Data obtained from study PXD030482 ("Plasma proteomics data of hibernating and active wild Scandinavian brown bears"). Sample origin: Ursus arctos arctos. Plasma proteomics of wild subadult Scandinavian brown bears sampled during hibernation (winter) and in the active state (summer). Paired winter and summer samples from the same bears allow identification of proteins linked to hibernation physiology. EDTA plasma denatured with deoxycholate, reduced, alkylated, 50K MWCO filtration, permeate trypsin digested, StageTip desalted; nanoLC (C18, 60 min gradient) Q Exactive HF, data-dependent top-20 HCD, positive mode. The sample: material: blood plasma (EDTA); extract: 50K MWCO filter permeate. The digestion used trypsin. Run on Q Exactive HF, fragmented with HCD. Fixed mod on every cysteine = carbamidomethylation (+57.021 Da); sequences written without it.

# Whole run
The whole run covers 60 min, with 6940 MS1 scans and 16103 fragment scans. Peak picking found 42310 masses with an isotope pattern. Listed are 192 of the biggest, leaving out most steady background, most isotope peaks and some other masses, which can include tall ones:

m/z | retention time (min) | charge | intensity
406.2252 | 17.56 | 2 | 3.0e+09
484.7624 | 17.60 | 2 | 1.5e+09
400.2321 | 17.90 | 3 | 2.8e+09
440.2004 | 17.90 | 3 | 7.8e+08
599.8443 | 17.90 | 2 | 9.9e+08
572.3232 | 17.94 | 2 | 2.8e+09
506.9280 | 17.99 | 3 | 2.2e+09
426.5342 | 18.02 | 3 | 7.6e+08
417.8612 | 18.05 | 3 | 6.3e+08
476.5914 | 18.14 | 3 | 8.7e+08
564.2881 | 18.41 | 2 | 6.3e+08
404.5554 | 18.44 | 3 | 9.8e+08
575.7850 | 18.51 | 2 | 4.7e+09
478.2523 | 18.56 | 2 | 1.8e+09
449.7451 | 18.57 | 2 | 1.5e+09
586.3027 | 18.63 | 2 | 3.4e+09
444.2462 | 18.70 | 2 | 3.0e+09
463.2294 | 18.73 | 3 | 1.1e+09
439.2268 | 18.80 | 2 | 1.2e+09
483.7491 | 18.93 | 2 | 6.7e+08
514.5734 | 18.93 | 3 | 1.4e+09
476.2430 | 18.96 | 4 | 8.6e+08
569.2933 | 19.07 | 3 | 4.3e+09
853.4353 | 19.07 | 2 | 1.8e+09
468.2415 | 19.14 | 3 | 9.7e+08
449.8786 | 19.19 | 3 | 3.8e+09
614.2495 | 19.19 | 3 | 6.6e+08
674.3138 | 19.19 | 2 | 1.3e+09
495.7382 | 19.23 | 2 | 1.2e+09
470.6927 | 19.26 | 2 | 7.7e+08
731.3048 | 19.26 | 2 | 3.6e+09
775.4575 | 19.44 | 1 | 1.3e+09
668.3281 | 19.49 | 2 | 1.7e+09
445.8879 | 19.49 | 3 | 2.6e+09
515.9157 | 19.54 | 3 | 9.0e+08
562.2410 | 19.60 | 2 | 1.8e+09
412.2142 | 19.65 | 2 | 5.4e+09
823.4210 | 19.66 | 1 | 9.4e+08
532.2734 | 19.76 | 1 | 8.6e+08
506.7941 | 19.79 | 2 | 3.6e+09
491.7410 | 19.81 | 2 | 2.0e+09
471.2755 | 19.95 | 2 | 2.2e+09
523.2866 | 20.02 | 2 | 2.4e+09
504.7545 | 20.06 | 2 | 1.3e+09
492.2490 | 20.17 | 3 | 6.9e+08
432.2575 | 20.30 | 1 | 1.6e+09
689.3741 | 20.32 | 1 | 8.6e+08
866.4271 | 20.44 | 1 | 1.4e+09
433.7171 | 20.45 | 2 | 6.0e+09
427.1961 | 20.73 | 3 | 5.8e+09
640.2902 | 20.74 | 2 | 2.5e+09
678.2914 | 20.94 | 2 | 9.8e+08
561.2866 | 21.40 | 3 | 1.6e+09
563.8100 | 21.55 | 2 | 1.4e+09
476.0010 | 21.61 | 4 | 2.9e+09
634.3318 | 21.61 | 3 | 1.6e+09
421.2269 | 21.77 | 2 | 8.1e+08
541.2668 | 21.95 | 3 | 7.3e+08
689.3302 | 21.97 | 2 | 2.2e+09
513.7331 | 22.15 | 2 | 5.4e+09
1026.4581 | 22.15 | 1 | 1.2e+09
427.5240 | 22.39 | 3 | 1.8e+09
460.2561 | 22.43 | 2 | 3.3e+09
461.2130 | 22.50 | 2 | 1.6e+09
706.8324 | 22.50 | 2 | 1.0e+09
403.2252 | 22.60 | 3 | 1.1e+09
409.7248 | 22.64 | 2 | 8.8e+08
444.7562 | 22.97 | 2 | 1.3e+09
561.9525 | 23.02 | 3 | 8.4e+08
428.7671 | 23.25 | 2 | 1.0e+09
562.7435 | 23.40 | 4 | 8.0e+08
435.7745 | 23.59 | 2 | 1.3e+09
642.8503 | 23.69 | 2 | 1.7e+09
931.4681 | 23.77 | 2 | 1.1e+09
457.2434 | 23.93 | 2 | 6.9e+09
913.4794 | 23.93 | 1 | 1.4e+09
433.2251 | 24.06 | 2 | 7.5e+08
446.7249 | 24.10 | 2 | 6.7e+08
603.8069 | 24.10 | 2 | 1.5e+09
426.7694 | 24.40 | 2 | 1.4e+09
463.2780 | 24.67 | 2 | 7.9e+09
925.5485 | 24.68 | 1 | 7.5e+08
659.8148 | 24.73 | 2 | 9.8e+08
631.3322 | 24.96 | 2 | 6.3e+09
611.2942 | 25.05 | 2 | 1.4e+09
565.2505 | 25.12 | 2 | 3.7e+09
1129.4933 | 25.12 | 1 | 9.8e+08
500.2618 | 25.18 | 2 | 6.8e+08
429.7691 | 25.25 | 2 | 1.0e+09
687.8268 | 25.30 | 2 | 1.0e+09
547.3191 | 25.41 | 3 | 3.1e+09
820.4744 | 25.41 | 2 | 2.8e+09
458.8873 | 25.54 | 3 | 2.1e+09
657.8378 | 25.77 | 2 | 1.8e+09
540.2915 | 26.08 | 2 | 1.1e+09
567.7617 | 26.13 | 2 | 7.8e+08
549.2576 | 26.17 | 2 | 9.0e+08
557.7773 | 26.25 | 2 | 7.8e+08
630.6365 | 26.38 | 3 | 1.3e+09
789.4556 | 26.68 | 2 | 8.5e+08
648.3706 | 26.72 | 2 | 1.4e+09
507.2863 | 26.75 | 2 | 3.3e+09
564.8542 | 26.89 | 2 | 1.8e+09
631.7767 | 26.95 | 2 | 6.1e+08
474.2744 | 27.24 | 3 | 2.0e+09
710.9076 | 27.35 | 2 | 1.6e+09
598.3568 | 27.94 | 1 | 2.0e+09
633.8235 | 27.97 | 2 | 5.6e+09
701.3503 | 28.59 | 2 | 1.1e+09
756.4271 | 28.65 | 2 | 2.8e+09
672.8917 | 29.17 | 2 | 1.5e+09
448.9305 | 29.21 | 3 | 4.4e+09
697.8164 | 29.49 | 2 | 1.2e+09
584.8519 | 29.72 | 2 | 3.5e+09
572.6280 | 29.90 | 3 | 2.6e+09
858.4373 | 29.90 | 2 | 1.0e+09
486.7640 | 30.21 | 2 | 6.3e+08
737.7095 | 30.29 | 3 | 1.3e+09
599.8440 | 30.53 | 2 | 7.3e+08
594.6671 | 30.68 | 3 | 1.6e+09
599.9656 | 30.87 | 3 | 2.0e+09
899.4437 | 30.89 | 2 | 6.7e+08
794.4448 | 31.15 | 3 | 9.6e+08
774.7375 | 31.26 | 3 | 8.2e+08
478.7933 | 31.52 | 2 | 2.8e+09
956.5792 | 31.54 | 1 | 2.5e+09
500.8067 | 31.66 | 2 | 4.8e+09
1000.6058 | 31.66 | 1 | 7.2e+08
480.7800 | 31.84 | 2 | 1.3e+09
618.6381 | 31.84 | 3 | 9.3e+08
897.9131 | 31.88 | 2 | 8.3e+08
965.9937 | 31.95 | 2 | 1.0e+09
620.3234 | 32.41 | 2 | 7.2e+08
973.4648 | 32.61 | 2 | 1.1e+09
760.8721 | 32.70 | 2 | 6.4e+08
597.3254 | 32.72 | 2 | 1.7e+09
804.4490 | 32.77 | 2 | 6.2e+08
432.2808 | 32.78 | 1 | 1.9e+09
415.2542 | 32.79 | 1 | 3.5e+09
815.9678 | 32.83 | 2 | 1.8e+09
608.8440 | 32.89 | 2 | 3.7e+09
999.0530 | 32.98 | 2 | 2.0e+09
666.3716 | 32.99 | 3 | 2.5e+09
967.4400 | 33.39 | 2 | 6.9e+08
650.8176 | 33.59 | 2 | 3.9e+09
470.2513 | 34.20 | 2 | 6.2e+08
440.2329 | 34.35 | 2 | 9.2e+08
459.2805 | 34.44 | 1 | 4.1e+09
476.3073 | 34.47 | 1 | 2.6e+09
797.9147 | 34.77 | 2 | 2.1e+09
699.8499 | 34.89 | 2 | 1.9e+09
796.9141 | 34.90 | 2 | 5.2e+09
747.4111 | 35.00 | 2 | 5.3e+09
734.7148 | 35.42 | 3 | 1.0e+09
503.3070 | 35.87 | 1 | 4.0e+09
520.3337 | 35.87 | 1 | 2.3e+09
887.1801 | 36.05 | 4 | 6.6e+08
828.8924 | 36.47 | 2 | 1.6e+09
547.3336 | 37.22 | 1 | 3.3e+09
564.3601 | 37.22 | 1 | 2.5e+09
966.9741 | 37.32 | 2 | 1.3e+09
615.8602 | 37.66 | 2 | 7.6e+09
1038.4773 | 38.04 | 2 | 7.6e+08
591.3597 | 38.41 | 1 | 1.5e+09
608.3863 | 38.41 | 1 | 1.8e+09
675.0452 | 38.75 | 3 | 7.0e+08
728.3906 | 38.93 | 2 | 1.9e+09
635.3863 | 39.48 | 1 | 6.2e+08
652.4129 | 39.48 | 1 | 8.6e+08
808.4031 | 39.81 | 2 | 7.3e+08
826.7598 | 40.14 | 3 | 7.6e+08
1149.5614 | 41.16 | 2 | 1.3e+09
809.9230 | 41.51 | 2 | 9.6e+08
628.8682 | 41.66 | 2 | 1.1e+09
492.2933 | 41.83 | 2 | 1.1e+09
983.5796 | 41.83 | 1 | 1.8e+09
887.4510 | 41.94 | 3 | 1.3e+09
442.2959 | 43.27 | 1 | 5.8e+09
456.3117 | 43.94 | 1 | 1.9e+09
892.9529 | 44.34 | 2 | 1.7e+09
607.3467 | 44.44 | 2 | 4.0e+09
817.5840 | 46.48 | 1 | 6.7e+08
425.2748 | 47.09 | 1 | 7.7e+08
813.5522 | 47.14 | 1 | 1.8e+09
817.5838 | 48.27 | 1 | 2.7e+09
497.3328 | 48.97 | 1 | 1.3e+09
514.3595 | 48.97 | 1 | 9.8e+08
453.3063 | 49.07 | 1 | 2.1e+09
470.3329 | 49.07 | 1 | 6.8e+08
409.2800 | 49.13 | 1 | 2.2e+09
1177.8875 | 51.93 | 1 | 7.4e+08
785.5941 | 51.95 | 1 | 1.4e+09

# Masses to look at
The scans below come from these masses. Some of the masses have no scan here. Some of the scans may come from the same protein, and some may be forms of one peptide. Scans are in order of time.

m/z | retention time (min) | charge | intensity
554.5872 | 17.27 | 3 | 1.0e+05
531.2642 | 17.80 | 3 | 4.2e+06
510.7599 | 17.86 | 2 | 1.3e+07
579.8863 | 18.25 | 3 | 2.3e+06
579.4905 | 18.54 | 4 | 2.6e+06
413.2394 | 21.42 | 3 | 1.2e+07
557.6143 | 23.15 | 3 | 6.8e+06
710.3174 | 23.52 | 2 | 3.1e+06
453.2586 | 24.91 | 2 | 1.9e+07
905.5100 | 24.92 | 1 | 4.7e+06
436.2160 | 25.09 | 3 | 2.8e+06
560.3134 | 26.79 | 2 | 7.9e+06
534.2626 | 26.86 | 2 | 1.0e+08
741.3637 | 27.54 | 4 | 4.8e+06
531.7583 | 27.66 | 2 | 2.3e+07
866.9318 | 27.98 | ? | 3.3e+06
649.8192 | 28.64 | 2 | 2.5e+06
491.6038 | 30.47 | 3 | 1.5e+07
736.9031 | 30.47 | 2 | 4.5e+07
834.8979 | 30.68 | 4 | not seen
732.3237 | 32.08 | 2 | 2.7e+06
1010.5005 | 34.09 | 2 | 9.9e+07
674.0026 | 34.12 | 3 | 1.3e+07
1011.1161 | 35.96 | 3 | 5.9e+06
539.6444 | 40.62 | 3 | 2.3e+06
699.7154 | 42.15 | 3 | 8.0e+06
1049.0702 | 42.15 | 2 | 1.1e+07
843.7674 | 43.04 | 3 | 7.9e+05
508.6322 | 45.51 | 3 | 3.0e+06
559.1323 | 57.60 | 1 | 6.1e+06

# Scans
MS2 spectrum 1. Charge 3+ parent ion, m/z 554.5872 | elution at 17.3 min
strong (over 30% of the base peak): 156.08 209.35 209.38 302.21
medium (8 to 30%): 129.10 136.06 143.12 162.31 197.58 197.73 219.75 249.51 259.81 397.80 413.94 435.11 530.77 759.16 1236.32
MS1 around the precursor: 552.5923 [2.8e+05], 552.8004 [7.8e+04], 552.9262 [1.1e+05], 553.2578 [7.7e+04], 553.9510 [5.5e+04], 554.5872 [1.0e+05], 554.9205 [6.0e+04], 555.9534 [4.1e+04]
Best candidate: unidentified

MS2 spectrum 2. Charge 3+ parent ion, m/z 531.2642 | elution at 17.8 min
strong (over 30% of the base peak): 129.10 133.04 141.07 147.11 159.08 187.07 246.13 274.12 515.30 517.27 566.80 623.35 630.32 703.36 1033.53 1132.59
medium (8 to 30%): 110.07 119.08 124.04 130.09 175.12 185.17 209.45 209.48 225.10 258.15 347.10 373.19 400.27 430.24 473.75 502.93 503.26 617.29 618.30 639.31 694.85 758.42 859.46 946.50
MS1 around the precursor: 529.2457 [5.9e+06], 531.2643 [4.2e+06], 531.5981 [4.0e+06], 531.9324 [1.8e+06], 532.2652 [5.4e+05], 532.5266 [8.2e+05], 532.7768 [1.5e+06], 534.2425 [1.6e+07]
Best candidate: GECIVSSTKDDRPK (99%)
Protein: Afamin (AFM, A0A452RML3, Ursus americanus)
Peak annotations: {"y1-H2O": 129.10, "y1-NH3": 130.09, "Imm-C(cam)": 133.04, "y1": 147.11, "a2": 159.08, "b2": 187.07, "int CI-CO": 246.13, "int CI": 274.12, "b3": 347.10, "int CIV": 373.19, "y3": 400.27, "y7++": 430.24, "y8++": 473.75, "y4": 515.30, "y9++": 517.27, "y10++": 566.80, "y11++": 623.35, "y5": 630.32, "y12-NH3++": 694.85, "y12++": 703.36, "y6": 758.42, "y7": 859.46, "y8": 946.50, "y9": 1033.53, "y10": 1132.59}

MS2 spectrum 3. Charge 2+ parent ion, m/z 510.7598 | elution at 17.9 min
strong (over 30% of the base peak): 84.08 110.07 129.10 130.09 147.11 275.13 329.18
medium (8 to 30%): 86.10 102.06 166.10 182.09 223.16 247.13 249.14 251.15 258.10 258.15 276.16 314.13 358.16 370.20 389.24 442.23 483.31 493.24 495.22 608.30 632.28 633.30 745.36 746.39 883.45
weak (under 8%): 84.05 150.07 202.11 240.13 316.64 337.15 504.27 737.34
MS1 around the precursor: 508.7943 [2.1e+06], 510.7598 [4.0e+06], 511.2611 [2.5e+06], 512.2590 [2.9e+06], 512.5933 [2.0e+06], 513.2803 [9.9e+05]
Best candidate: HHLEDLEK (99%)
Protein: Serpin family G member 1 (SERPING1, A0A452R6N4, Ursus americanus)
Peak annotations: {"Imm-E-H2O": 84.05, "Imm-K-NH3": 84.08, "Imm-L/I": 86.10, "Imm-E": 102.06, "Imm-H": 110.07, "y1-H2O": 129.10, "y1-NH3": 130.09, "y1": 147.11, "int HL-CO": 223.16, "a2": 247.13, "int HL": 251.15, "y2-H2O": 258.15, "b2": 275.13, "y2": 276.16, "b5++": 316.64, "int LED": 358.16, "b3-H2O": 370.20, "y3": 389.24, "y7++": 442.23, "int HLED": 495.22, "y4": 504.27, "b5": 632.28, "b6": 745.36, "y6": 746.39, "y7": 883.45}

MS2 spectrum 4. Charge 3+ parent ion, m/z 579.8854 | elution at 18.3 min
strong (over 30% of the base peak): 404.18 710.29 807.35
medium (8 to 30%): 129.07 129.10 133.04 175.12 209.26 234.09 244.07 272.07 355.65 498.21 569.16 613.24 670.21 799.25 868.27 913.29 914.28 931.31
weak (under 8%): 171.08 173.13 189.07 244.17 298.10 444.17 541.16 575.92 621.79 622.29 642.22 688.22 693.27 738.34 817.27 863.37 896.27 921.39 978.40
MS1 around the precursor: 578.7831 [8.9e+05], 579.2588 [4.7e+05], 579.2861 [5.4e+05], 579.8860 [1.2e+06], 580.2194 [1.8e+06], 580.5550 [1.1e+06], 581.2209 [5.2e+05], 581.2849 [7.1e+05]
Best candidate: ECCHTENPPDCYR (99%)
Protein: Afamin (AFM, A0A452RML3, Ursus americanus)
Peak annotations: {"Imm-C(cam)": 133.04, "y1": 175.12, "b2-H2O": 272.07, "int CH": 298.10, "y5++": 355.65, "y6++": 404.18, "y3": 498.21, "b4-H2O": 569.16, "y4": 613.24, "b5-H2O": 670.21, "b5": 688.22, "y5-NH3": 693.27, "y5": 710.29, "b6-H2O": 799.25, "y6": 807.35, "b6": 817.27, "b7-H2O": 913.29, "b7-NH3": 914.28, "y7": 921.39, "b7": 931.31}

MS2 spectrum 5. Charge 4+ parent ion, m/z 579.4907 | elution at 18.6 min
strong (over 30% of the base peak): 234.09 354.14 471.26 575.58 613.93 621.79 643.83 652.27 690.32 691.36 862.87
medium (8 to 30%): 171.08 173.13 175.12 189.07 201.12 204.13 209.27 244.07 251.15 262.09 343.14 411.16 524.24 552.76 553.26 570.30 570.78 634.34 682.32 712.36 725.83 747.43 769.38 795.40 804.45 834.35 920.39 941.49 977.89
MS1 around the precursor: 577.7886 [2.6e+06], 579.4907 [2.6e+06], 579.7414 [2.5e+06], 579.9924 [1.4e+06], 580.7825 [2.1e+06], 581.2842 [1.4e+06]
Best candidate: CTVDN(deam)GGCAHHCLEEEGGRR (98%)
Protein: Vitamin K-dependent protein C (PROC, A0A452R9Y6, Ursus americanus)
Peak annotations: {"int TV-CO": 173.13, "y1": 175.12, "int TV": 201.12, "a2": 234.09, "b2-H2O": 244.07, "b2": 262.09, "b3-H2O": 343.14, "y9++": 553.26, "y15+++": 575.58, "y16+++": 613.93, "y10++": 621.79, "y17+++": 652.27, "y11++": 690.32, "y12++": 725.83, "y14++": 834.35, "y15++": 862.87, "y16++": 920.39, "y17++": 977.89}

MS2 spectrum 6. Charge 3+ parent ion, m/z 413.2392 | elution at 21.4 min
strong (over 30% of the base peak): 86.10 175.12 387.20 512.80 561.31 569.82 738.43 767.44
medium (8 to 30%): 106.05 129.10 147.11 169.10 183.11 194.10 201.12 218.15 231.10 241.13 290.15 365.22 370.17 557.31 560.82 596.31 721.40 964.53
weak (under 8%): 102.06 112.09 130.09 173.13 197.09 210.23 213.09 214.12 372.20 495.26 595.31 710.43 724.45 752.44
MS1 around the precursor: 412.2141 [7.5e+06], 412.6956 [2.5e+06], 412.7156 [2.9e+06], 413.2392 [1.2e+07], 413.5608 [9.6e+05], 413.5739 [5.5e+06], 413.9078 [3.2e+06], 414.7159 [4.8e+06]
Best candidate: VNTRPLGIPDR (75%)
Peak annotations: {"Imm-L/I": 86.10, "Imm-R-NH3": 112.09, "y1": 175.12, "y3++": 194.10, "b2-NH3": 197.09, "int PD": 213.09, "b2": 214.12, "y2": 290.15, "y3-NH3": 370.17, "int NTR": 372.20, "y3": 387.20, "y9++": 512.80, "y5": 557.31, "y10-H2O++": 560.82, "y10-NH3++": 561.31, "y10++": 569.82, "a7": 710.43, "b7-NH3": 721.40, "b7": 738.43, "y7": 767.44}

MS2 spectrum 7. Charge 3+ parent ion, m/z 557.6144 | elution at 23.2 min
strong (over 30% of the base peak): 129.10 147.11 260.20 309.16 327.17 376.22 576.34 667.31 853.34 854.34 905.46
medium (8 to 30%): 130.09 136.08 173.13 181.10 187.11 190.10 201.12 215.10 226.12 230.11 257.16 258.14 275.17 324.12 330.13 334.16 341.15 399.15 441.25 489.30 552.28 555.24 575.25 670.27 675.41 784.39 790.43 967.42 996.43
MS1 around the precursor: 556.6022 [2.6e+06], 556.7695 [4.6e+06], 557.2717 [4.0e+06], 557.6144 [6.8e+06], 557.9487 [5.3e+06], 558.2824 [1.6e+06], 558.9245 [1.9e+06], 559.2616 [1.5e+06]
Best candidate: PTQPQDVDDVSITQK (99%)
Protein: Afamin (AFM, A0A452RML3, Ursus americanus)
Peak annotations: {"y1-H2O": 129.10, "y1-NH3": 130.09, "y1": 147.11, "int SI-CO": 173.13, "b2-H2O": 181.10, "int VS": 187.11, "int SI": 201.12, "int DV": 215.10, "int QP": 226.12, "int TQ": 230.11, "y2-H2O": 257.16, "y2-NH3": 258.14, "y2": 275.17, "b3-H2O": 309.16, "b3": 327.17, "int DVD": 330.13, "int PQD": 341.15, "y3": 376.22, "y4": 489.30, "b5": 552.28, "int PQDVD": 555.24, "y5": 576.34, "b6": 667.31, "int PQDVDD": 670.27, "y6": 675.41, "y7": 790.43, "y8": 905.46, "b9": 996.43}

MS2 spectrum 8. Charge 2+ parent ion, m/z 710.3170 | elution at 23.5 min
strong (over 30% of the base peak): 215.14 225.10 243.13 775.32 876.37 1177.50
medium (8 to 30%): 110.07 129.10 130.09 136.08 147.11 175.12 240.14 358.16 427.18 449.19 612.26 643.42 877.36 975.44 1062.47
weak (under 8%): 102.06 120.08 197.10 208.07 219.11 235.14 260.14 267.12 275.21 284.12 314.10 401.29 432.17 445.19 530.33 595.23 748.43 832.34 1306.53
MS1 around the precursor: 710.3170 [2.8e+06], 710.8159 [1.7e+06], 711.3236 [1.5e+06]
Best candidate: LEDSVTYYCNR (99%)
Protein: Complement factor B (CFB, A0A452SH51, Ursus americanus)
Peak annotations: {"Imm-E": 102.06, "Imm-Y": 136.08, "y1": 175.12, "a2": 215.14, "b2": 243.13, "b3": 358.16, "b4-H2O": 427.18, "y3-NH3": 432.17, "b4": 445.19, "y3": 449.19, "y4-NH3": 595.23, "y4": 612.26, "y5": 775.32, "y6": 876.37, "y7": 975.44, "y8": 1062.47, "y9": 1177.50, "y10": 1306.53}

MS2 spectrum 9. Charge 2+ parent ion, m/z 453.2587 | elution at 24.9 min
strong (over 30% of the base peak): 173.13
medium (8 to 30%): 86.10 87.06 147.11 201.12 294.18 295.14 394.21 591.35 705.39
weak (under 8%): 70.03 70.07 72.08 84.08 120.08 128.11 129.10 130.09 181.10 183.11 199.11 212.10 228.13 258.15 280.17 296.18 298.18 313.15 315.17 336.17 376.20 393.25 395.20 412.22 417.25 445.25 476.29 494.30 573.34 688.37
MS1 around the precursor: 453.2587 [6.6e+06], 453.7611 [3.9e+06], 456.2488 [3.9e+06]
Best candidate: SLNPTVFK (99%)
Protein: Serpin family G member 1 (SERPING1, A0A452R6N4, Ursus americanus)
Peak annotations: {"Imm-P": 70.07, "Imm-V": 72.08, "Imm-K-NH3": 84.08, "Imm-L/I": 86.10, "Imm-N": 87.06, "Imm-F": 120.08, "y1-H2O": 129.10, "y1-NH3": 130.09, "y1": 147.11, "a2": 173.13, "int PT-H2O": 181.10, "b2-H2O": 183.11, "int PT": 199.11, "b2": 201.12, "int NP": 212.10, "int LN": 228.13, "int PTV-H2O": 280.17, "y2": 294.18, "int NPT-H2O": 295.14, "y5++": 296.18, "int PTV": 298.18, "int NPT": 313.15, "b3": 315.17, "y3": 393.25, "b4-H2O": 394.21, "b4": 412.22, "int PTVF": 445.25, "y4-H2O": 476.29, "y4": 494.30, "y5-H2O": 573.34, "y5": 591.35, "y6-NH3": 688.37, "y6": 705.39}

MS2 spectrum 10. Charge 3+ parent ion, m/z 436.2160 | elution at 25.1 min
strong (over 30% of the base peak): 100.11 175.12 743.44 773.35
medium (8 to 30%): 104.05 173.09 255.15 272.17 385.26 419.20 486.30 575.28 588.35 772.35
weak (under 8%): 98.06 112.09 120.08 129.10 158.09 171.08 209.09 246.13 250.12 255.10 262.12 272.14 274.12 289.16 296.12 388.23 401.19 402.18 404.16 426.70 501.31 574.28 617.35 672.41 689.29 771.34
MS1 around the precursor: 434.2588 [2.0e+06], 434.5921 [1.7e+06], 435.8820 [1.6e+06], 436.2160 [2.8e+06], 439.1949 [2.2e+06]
Best candidate: DKCLGDMTLPR with an M+1 precursor (99%)
Protein: Afamin (AFM, A0A452RML3, Ursus americanus)
Peak annotations: {"Imm-M": 104.05, "Imm-R-NH3": 112.09, "y1-NH3": 158.09, "y1": 175.12, "b4-H2O++": 250.12, "y2-NH3": 255.15, "y2": 272.17, "y3": 385.26, "b3": 404.16, "y4": 486.30, "y5": 617.35, "b6": 689.29}

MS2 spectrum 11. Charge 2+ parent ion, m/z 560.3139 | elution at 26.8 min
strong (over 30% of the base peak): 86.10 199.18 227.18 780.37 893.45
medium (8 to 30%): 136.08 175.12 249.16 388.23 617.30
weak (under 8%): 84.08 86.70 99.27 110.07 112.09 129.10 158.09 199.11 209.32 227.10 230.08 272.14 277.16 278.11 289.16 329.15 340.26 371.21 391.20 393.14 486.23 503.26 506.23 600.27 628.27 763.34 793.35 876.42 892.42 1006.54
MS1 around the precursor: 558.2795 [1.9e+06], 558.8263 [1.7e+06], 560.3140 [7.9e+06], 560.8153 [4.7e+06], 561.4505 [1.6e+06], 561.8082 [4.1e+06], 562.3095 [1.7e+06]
Best candidate: LLIYNDVNR (75%)
Peak annotations: {"Imm-L/I": 86.10, "Imm-R-NH3": 112.09, "Imm-Y": 136.08, "y1-NH3": 158.09, "y1": 175.12, "a2": 199.18, "b2": 227.18, "int ND": 230.08, "int IY-CO": 249.16, "y2-NH3": 272.14, "int IY": 277.16, "int YN": 278.11, "y2": 289.16, "int NDV": 329.15, "b3": 340.26, "y3-NH3": 371.21, "y3": 388.23, "int IYN": 391.20, "int YND": 393.14, "y4-NH3": 486.23, "y4": 503.26, "int IYND": 506.23, "y5-NH3": 600.27, "y5": 617.30, "y6-NH3": 763.34, "y6": 780.37, "y7-NH3": 876.42, "y7": 893.45, "y8": 1006.54}

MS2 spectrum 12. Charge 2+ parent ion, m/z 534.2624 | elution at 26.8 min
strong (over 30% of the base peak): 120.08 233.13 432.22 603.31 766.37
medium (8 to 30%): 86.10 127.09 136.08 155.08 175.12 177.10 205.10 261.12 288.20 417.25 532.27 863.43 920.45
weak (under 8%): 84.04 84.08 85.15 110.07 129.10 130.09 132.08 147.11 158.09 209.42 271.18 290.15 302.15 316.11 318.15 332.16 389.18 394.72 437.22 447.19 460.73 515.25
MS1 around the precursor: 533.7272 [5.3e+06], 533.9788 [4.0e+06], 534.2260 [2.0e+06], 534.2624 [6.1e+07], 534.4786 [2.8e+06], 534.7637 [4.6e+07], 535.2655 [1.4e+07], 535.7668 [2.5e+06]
Best candidate: FGPYADELR (99%)
Protein: Apolipoprotein A-I (APOA1, A0A452T8S8, Ursus maritimus)
Peak annotations: {"Imm-E-H2O": 84.04, "Imm-L/I": 86.10, "Imm-F": 120.08, "int GP-CO": 127.09, "Imm-Y": 136.08, "int GP": 155.08, "y1-NH3": 158.09, "y1": 175.12, "a2": 177.10, "b2": 205.10, "int PY-CO": 233.13, "int PY": 261.12, "y2-NH3": 271.18, "y2": 288.20, "b3": 302.15, "int ADE": 316.11, "int GPY": 318.15, "int PYA": 332.16, "int GPYA": 389.18, "y3": 417.25, "y7++": 432.22, "int PYAD": 447.19, "y8++": 460.73, "y4-NH3": 515.25, "y4": 532.27, "y5": 603.31, "y6": 766.37, "y7": 863.43, "y8": 920.45}

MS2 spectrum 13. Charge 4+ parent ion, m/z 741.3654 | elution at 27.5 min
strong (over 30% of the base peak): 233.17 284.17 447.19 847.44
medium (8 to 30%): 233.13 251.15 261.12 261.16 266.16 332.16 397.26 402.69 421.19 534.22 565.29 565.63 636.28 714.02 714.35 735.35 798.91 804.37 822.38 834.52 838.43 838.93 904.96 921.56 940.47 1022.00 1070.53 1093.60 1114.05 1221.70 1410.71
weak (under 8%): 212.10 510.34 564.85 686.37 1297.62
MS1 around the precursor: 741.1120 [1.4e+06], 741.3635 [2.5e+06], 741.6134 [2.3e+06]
Best candidate: FLCTGGVSPYADPNTCKGDSGGPLIIHK with an M+1 precursor (99%)
Protein: Complement factor B (CFB, A0A452SH51, Ursus americanus)
Peak annotations: {"int PN": 212.10, "int PY-CO": 233.13, "a2": 233.17, "int IH": 251.15, "int PY": 261.12, "b2": 261.16, "y2-H2O": 266.16, "y2": 284.17, "int PYA": 332.16, "y3": 397.26, "b3": 421.19, "int PYAD": 447.19, "y4": 510.34, "b6": 636.28, "y20+++": 714.02, "y20+++ M+1": 714.35, "b7": 735.35, "y15++": 798.91, "b8-H2O": 804.37, "b8": 822.38, "y8": 834.52, "y16-H2O++": 838.43, "y16-NH3++": 838.93, "y16++": 847.44, "y17++": 904.96, "y9": 921.56, "y18++": 940.47, "y19++": 1022.00, "y20++": 1070.53, "y11": 1093.60, "y21++": 1114.05, "y12": 1221.70}

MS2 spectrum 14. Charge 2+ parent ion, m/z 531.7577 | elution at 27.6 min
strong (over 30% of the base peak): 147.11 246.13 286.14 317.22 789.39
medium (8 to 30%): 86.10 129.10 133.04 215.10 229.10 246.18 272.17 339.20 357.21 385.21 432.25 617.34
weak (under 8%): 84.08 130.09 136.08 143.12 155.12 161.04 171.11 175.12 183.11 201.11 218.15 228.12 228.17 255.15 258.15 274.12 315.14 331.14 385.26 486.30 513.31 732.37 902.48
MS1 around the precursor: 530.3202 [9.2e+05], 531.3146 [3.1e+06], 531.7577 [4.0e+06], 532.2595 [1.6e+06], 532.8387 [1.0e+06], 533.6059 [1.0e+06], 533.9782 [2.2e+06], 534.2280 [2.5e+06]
Best candidate: CLGDMTLPR (99%)
Protein: Afamin (AFM, A0A452RML3, Ursus americanus)
Peak annotations: {"Imm-L/I": 86.10, "a1": 133.04, "y1": 175.12, "a2": 246.13, "y2-NH3": 255.15, "y2": 272.17, "b2": 274.12, "int LGD": 286.14, "b3": 331.14, "y3": 385.26, "y4": 486.30, "y5": 617.34, "y6": 732.37, "y7": 789.39, "y8": 902.48}

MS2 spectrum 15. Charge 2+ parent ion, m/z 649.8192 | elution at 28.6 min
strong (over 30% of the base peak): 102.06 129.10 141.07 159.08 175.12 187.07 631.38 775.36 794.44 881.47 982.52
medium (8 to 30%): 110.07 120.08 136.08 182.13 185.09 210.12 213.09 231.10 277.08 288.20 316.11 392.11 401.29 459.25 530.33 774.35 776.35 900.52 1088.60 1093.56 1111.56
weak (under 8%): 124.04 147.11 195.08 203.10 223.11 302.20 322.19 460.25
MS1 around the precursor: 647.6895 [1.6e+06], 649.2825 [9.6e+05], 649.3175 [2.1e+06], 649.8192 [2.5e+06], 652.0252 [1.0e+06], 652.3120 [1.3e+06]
Best candidate: GEETSYTELLR with an M+1 precursor (99%)
Protein: Carboxypeptidase B2 (CPB2, A0A452RPA4, Ursus americanus)
Peak annotations: {"Imm-E": 102.06, "Imm-Y": 136.08, "a2": 159.08, "y1": 175.12, "b2": 187.07, "int ET-CO": 203.10, "int ET-H2O": 213.09, "int ET": 231.10, "y2": 288.20, "b3": 316.11, "y3": 401.29, "y4": 530.33, "y5": 631.38, "y6": 794.44, "y7": 881.47, "y8": 982.52, "y9-H2O": 1093.56, "y9": 1111.56}

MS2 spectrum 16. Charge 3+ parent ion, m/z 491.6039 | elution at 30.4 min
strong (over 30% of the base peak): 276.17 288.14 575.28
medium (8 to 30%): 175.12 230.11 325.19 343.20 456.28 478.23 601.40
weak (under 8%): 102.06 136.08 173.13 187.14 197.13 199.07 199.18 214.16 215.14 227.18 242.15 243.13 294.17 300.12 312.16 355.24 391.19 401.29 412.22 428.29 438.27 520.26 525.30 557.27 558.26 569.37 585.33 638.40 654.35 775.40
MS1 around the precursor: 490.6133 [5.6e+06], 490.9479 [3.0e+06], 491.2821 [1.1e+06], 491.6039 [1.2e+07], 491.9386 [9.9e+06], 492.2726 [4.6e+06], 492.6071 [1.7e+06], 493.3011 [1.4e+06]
Best candidate: ITQLLESLPSDTR (99%)
Protein: Serpin family G member 1 (SERPING1, A0A452R6N4, Ursus americanus)
Peak annotations: {"Imm-E": 102.06, "y1": 175.12, "a2": 187.14, "b2-H2O": 197.13, "int LL-CO": 199.18, "int QL-CO": 214.16, "b2": 215.14, "int LL": 227.18, "int TQ": 230.11, "int QL": 242.15, "int LE": 243.13, "y2": 276.17, "y5++": 288.14, "int PSD": 300.12, "b3-H2O": 325.19, "b3": 343.20, "int QLL": 355.24, "y3": 391.19, "a4": 428.29, "b4-H2O": 438.27, "b4": 456.28, "y4": 478.23, "y5-H2O": 557.27, "y5-NH3": 558.26, "b5": 569.37, "y5": 575.28, "y7": 775.40}

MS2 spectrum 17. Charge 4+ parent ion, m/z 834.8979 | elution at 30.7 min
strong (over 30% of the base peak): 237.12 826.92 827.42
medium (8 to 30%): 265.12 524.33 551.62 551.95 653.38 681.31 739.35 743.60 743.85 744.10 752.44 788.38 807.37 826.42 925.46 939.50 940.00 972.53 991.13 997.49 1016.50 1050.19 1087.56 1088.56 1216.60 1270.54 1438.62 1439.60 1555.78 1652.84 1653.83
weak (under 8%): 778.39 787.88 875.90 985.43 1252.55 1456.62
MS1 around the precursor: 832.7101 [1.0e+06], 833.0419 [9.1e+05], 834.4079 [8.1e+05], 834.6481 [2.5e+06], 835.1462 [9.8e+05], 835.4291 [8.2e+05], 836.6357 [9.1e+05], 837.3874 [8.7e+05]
Best candidate: TYVPPSTSQDLFTFHTDLCQAHNEELQR with an M+2 precursor (60%)
Protein: Afamin (AFM, A0A452RML3, Ursus americanus), if the peptide is right
Peak annotations: {"a2": 237.12, "b2": 265.12, "y6": 788.38, "y13++": 807.37, "y14++": 875.90, "y7": 925.46, "y25+++": 991.13}

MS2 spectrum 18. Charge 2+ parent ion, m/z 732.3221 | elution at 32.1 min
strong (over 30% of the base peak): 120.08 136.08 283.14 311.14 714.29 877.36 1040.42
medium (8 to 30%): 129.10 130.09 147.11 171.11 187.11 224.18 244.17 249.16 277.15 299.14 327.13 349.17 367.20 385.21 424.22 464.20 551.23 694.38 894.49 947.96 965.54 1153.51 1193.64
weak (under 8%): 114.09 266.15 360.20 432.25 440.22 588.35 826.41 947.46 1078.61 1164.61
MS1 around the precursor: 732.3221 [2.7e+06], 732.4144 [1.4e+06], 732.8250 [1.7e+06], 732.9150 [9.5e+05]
Best candidate: YFLYYYSDSDK (99%)
Protein: Ig-like domain-containing protein (A0A452RJH2, Ursus americanus)
Peak annotations: {"Imm-F": 120.08, "y1-H2O": 129.10, "y1-NH3": 130.09, "Imm-Y": 136.08, "y1": 147.11, "int LY-CO": 249.16, "int LY": 277.15, "a2": 283.14, "int YY-CO": 299.14, "b2": 311.14, "int YY": 327.13, "y3": 349.17, "b3": 424.22, "int LYY": 440.22, "y4": 464.20, "y5": 551.23, "y7": 877.36, "y8": 1040.42, "y9": 1153.51}

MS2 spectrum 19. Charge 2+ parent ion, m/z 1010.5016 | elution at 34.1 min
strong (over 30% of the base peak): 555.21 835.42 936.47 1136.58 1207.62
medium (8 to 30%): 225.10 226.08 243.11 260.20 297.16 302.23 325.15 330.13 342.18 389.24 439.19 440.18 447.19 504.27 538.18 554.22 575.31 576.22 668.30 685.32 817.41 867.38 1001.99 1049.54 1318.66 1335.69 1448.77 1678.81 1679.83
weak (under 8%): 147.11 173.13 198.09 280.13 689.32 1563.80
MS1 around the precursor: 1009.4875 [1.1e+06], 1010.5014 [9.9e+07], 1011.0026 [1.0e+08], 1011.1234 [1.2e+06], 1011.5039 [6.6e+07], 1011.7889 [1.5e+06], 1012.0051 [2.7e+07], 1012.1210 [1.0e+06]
Best candidate: QNVDDLQASLTPYADELK (99%)
Protein: Apolipoprotein A-I (APOA1, A0A452T8S8, Ursus maritimus)
Peak annotations: {"y1": 147.11, "b2-H2O": 225.10, "b2-NH3": 226.08, "b2": 243.11, "y2": 260.20, "b3-NH3": 325.15, "int VDD": 330.13, "b3": 342.18, "y3": 389.24, "b4-H2O": 439.19, "b4-NH3": 440.18, "int PYAD": 447.19, "y4": 504.27, "b5-H2O": 554.22, "b5-NH3": 555.21, "y5": 575.31, "b6-NH3": 668.30, "b6": 685.32, "int PYADEL": 689.32, "y7-H2O": 817.41, "y7": 835.42, "b8-NH3": 867.38, "y8": 936.47, "precursor-NH3++": 1001.99, "y9": 1049.54, "y10": 1136.58, "y11": 1207.62, "y12-NH3": 1318.66, "y12": 1335.69, "y13": 1448.77, "y14": 1563.80, "y15": 1678.81}

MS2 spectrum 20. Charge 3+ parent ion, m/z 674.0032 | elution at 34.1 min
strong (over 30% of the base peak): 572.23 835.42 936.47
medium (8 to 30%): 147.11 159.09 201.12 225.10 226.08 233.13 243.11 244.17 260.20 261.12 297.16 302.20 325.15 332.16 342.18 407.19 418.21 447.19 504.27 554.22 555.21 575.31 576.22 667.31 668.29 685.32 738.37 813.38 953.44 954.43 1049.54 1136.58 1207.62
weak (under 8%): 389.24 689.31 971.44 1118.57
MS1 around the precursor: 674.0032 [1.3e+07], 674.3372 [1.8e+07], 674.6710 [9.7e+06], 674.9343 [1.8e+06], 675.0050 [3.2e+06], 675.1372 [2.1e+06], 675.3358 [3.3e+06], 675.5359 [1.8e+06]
The same neutral mass as scan 19, at another charge and at about the same time. The peaks in common include scan 19's y3, y4, y5, y7, y8, y9, y10 and y11.
Best candidate: QNVDDLQASLTPYADELK (99%)
Protein: Apolipoprotein A-I (APOA1, A0A452T8S8, Ursus maritimus)
Peak annotations: {"y1": 147.11, "int SL": 201.12, "b2-H2O": 225.10, "b2-NH3": 226.08, "int PY-CO": 233.13, "b2": 243.11, "y2": 260.20, "int PY": 261.12, "b3-NH3": 325.15, "int PYA": 332.16, "b3": 342.18, "y3": 389.24, "y7++": 418.21, "int PYAD": 447.19, "y4": 504.27, "b5-H2O": 554.22, "b5-NH3": 555.21, "b5": 572.23, "y5": 575.31, "b6-H2O": 667.31, "b6-NH3": 668.29, "b6": 685.32, "int PYADEL": 689.31, "y6": 738.37, "b7": 813.38, "y7": 835.42, "y8": 936.47, "b9-H2O": 953.44, "b9": 971.44, "y9": 1049.54, "y10-H2O": 1118.57, "y10": 1136.58, "y11": 1207.62}

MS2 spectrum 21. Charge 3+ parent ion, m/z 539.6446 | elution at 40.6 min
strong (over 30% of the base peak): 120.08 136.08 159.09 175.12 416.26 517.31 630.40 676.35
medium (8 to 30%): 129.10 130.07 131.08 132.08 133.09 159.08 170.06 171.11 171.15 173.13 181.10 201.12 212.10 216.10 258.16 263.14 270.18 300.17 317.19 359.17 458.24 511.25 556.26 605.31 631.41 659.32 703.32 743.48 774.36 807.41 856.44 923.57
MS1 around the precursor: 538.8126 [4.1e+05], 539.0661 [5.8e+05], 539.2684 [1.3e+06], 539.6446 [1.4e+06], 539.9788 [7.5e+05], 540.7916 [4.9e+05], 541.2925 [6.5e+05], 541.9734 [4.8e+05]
Best candidate: NPFVFAPTLLTVAAR (99%)
Protein: Afamin (AFM, A0A452RML3, Ursus americanus)
Peak annotations: {"Imm-F": 120.08, "int VA": 171.11, "int TV-CO": 173.13, "y1": 175.12, "int TV": 201.12, "b2": 212.10, "y3-NH3": 300.17, "y3": 317.19, "b3": 359.17, "y4": 416.26, "b4": 458.24, "y5": 517.31, "b5": 605.31, "y6": 630.40, "b6-NH3": 659.32, "b6": 676.35, "y7": 743.48, "b8-H2O": 856.44, "y9-H2O": 923.57}

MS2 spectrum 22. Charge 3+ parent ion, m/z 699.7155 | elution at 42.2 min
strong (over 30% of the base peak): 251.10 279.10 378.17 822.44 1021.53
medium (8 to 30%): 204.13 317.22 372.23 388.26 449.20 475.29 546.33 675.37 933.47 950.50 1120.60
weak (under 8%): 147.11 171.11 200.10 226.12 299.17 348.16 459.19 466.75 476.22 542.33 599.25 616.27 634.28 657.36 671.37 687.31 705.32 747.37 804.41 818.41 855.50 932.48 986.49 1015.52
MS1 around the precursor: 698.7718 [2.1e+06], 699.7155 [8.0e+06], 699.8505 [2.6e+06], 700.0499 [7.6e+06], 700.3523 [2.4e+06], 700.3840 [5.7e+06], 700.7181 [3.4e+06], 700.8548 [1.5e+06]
Best candidate: LATDVLLENICALEGLPQK (90%)
Protein: Afamin (AFM, A0A452RML3, Ursus americanus)
Peak annotations: {"y1": 147.11, "y3": 372.23, "y5": 542.33, "y6": 671.37, "y8": 855.50, "y9": 1015.52}
Probable co-eluting peptide: DYVAQFEASALGK, 2+, precursor 699.85. Ions: y2 204.13, b2 279.10, y3 317.22, b3 378.17, y4 388.26, b4 449.20, y5 475.29, y6 546.33, y7 675.37, y8 822.44, y9 950.50, y10 1021.53, y11 1120.60

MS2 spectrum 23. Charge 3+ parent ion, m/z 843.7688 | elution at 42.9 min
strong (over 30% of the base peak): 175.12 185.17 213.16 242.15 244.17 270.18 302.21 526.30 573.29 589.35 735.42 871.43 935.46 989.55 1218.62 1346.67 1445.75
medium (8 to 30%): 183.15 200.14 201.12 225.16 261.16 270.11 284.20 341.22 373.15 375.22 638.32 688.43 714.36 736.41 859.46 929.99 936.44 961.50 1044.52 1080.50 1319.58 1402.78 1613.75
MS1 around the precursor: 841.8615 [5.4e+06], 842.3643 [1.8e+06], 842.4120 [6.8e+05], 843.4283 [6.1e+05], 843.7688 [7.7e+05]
Best candidate: no reliable match

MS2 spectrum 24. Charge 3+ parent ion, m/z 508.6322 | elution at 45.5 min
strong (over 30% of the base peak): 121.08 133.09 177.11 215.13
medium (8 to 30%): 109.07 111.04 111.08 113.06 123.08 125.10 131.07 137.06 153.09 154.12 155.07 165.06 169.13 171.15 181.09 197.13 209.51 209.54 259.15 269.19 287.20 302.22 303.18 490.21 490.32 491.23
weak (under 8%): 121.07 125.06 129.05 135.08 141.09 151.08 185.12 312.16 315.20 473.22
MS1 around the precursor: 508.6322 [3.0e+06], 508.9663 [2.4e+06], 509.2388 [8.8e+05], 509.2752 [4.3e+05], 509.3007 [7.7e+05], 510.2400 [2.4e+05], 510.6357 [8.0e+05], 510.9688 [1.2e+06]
Best candidate: no reliable match

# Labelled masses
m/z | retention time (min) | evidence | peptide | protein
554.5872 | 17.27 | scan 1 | unassigned | -
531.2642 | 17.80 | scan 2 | GECIVSSTKDDRPK | AFM
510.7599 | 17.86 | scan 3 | HHLEDLEK | SERPING1
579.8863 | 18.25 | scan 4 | ECCHTENPPDCYR | AFM
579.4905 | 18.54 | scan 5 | CTVDN(deam)GGCAHHCLEEEGGRR | PROC
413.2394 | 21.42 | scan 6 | VNTRPLGIPDR (uncertain) | -
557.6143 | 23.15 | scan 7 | PTQPQDVDDVSITQK | AFM
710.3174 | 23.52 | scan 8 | LEDSVTYYCNR | CFB
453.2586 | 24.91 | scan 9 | SLNPTVFK | SERPING1
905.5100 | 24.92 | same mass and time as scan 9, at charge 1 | SLNPTVFK | SERPING1
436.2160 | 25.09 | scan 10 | DKCLGDMTLPR with an M+1 precursor | AFM
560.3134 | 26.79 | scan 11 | LLIYNDVNR (uncertain) | -
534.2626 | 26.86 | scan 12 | FGPYADELR | APOA1
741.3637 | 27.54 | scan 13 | FLCTGGVSPYADPNTCKGDSGGPLIIHK with an M+1 precursor | CFB
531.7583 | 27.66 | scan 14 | CLGDMTLPR | AFM
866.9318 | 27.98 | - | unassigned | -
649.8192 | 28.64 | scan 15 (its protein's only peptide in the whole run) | GEETSYTELLR with an M+1 precursor | CPB2 (rests on one peptide)
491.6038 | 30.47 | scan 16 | ITQLLESLPSDTR | SERPING1
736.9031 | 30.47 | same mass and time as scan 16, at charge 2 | ITQLLESLPSDTR | SERPING1
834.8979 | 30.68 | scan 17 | TYVPPSTSQDLFTFHTDLCQAHNEELQR with an M+2 precursor (uncertain) | AFM, if the peptide is right
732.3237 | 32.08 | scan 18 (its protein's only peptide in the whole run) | YFLYYYSDSDK | Ig-like domain-containing protein (A0A452RJH2) (rests on one peptide)
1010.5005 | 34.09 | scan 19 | QNVDDLQASLTPYADELK | APOA1
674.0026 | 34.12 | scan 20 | QNVDDLQASLTPYADELK | APOA1
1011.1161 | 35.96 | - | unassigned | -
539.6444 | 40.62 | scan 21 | NPFVFAPTLLTVAAR | AFM
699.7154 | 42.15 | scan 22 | LATDVLLENICALEGLPQK | AFM
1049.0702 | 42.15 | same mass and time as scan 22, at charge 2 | LATDVLLENICALEGLPQK | AFM
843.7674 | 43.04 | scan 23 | unassigned | -
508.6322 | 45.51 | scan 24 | unassigned | -
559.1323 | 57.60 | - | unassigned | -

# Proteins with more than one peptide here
- Scans 2, 4, 7, 10, 14, 21 and 22: 7 peptides of Afamin (AFM, A0A452RML3, Ursus americanus). These scans cover residues 23-37, 75-85, 89-107, 170-184, 311-324 and 383-395 of its 604 residues. Scan 17 may belong here too.
- Scans 3, 9 and 16: 3 peptides of Serpin family G member 1 (SERPING1, A0A452R6N4, Ursus americanus). These scans cover residues 275-287 and 377-392 of its 512 residues.
- Scans 8 and 13: 2 peptides of Complement factor B (CFB, A0A452SH51, Ursus americanus). These scans cover residues 183-193 and 684-711 of its 768 residues.
- Scans 12, 19 and 20: 2 peptides of Apolipoprotein A-I (APOA1, A0A452T8S8, Ursus maritimus). These scans cover residues 168-176 and 203-220 of its 272 residues.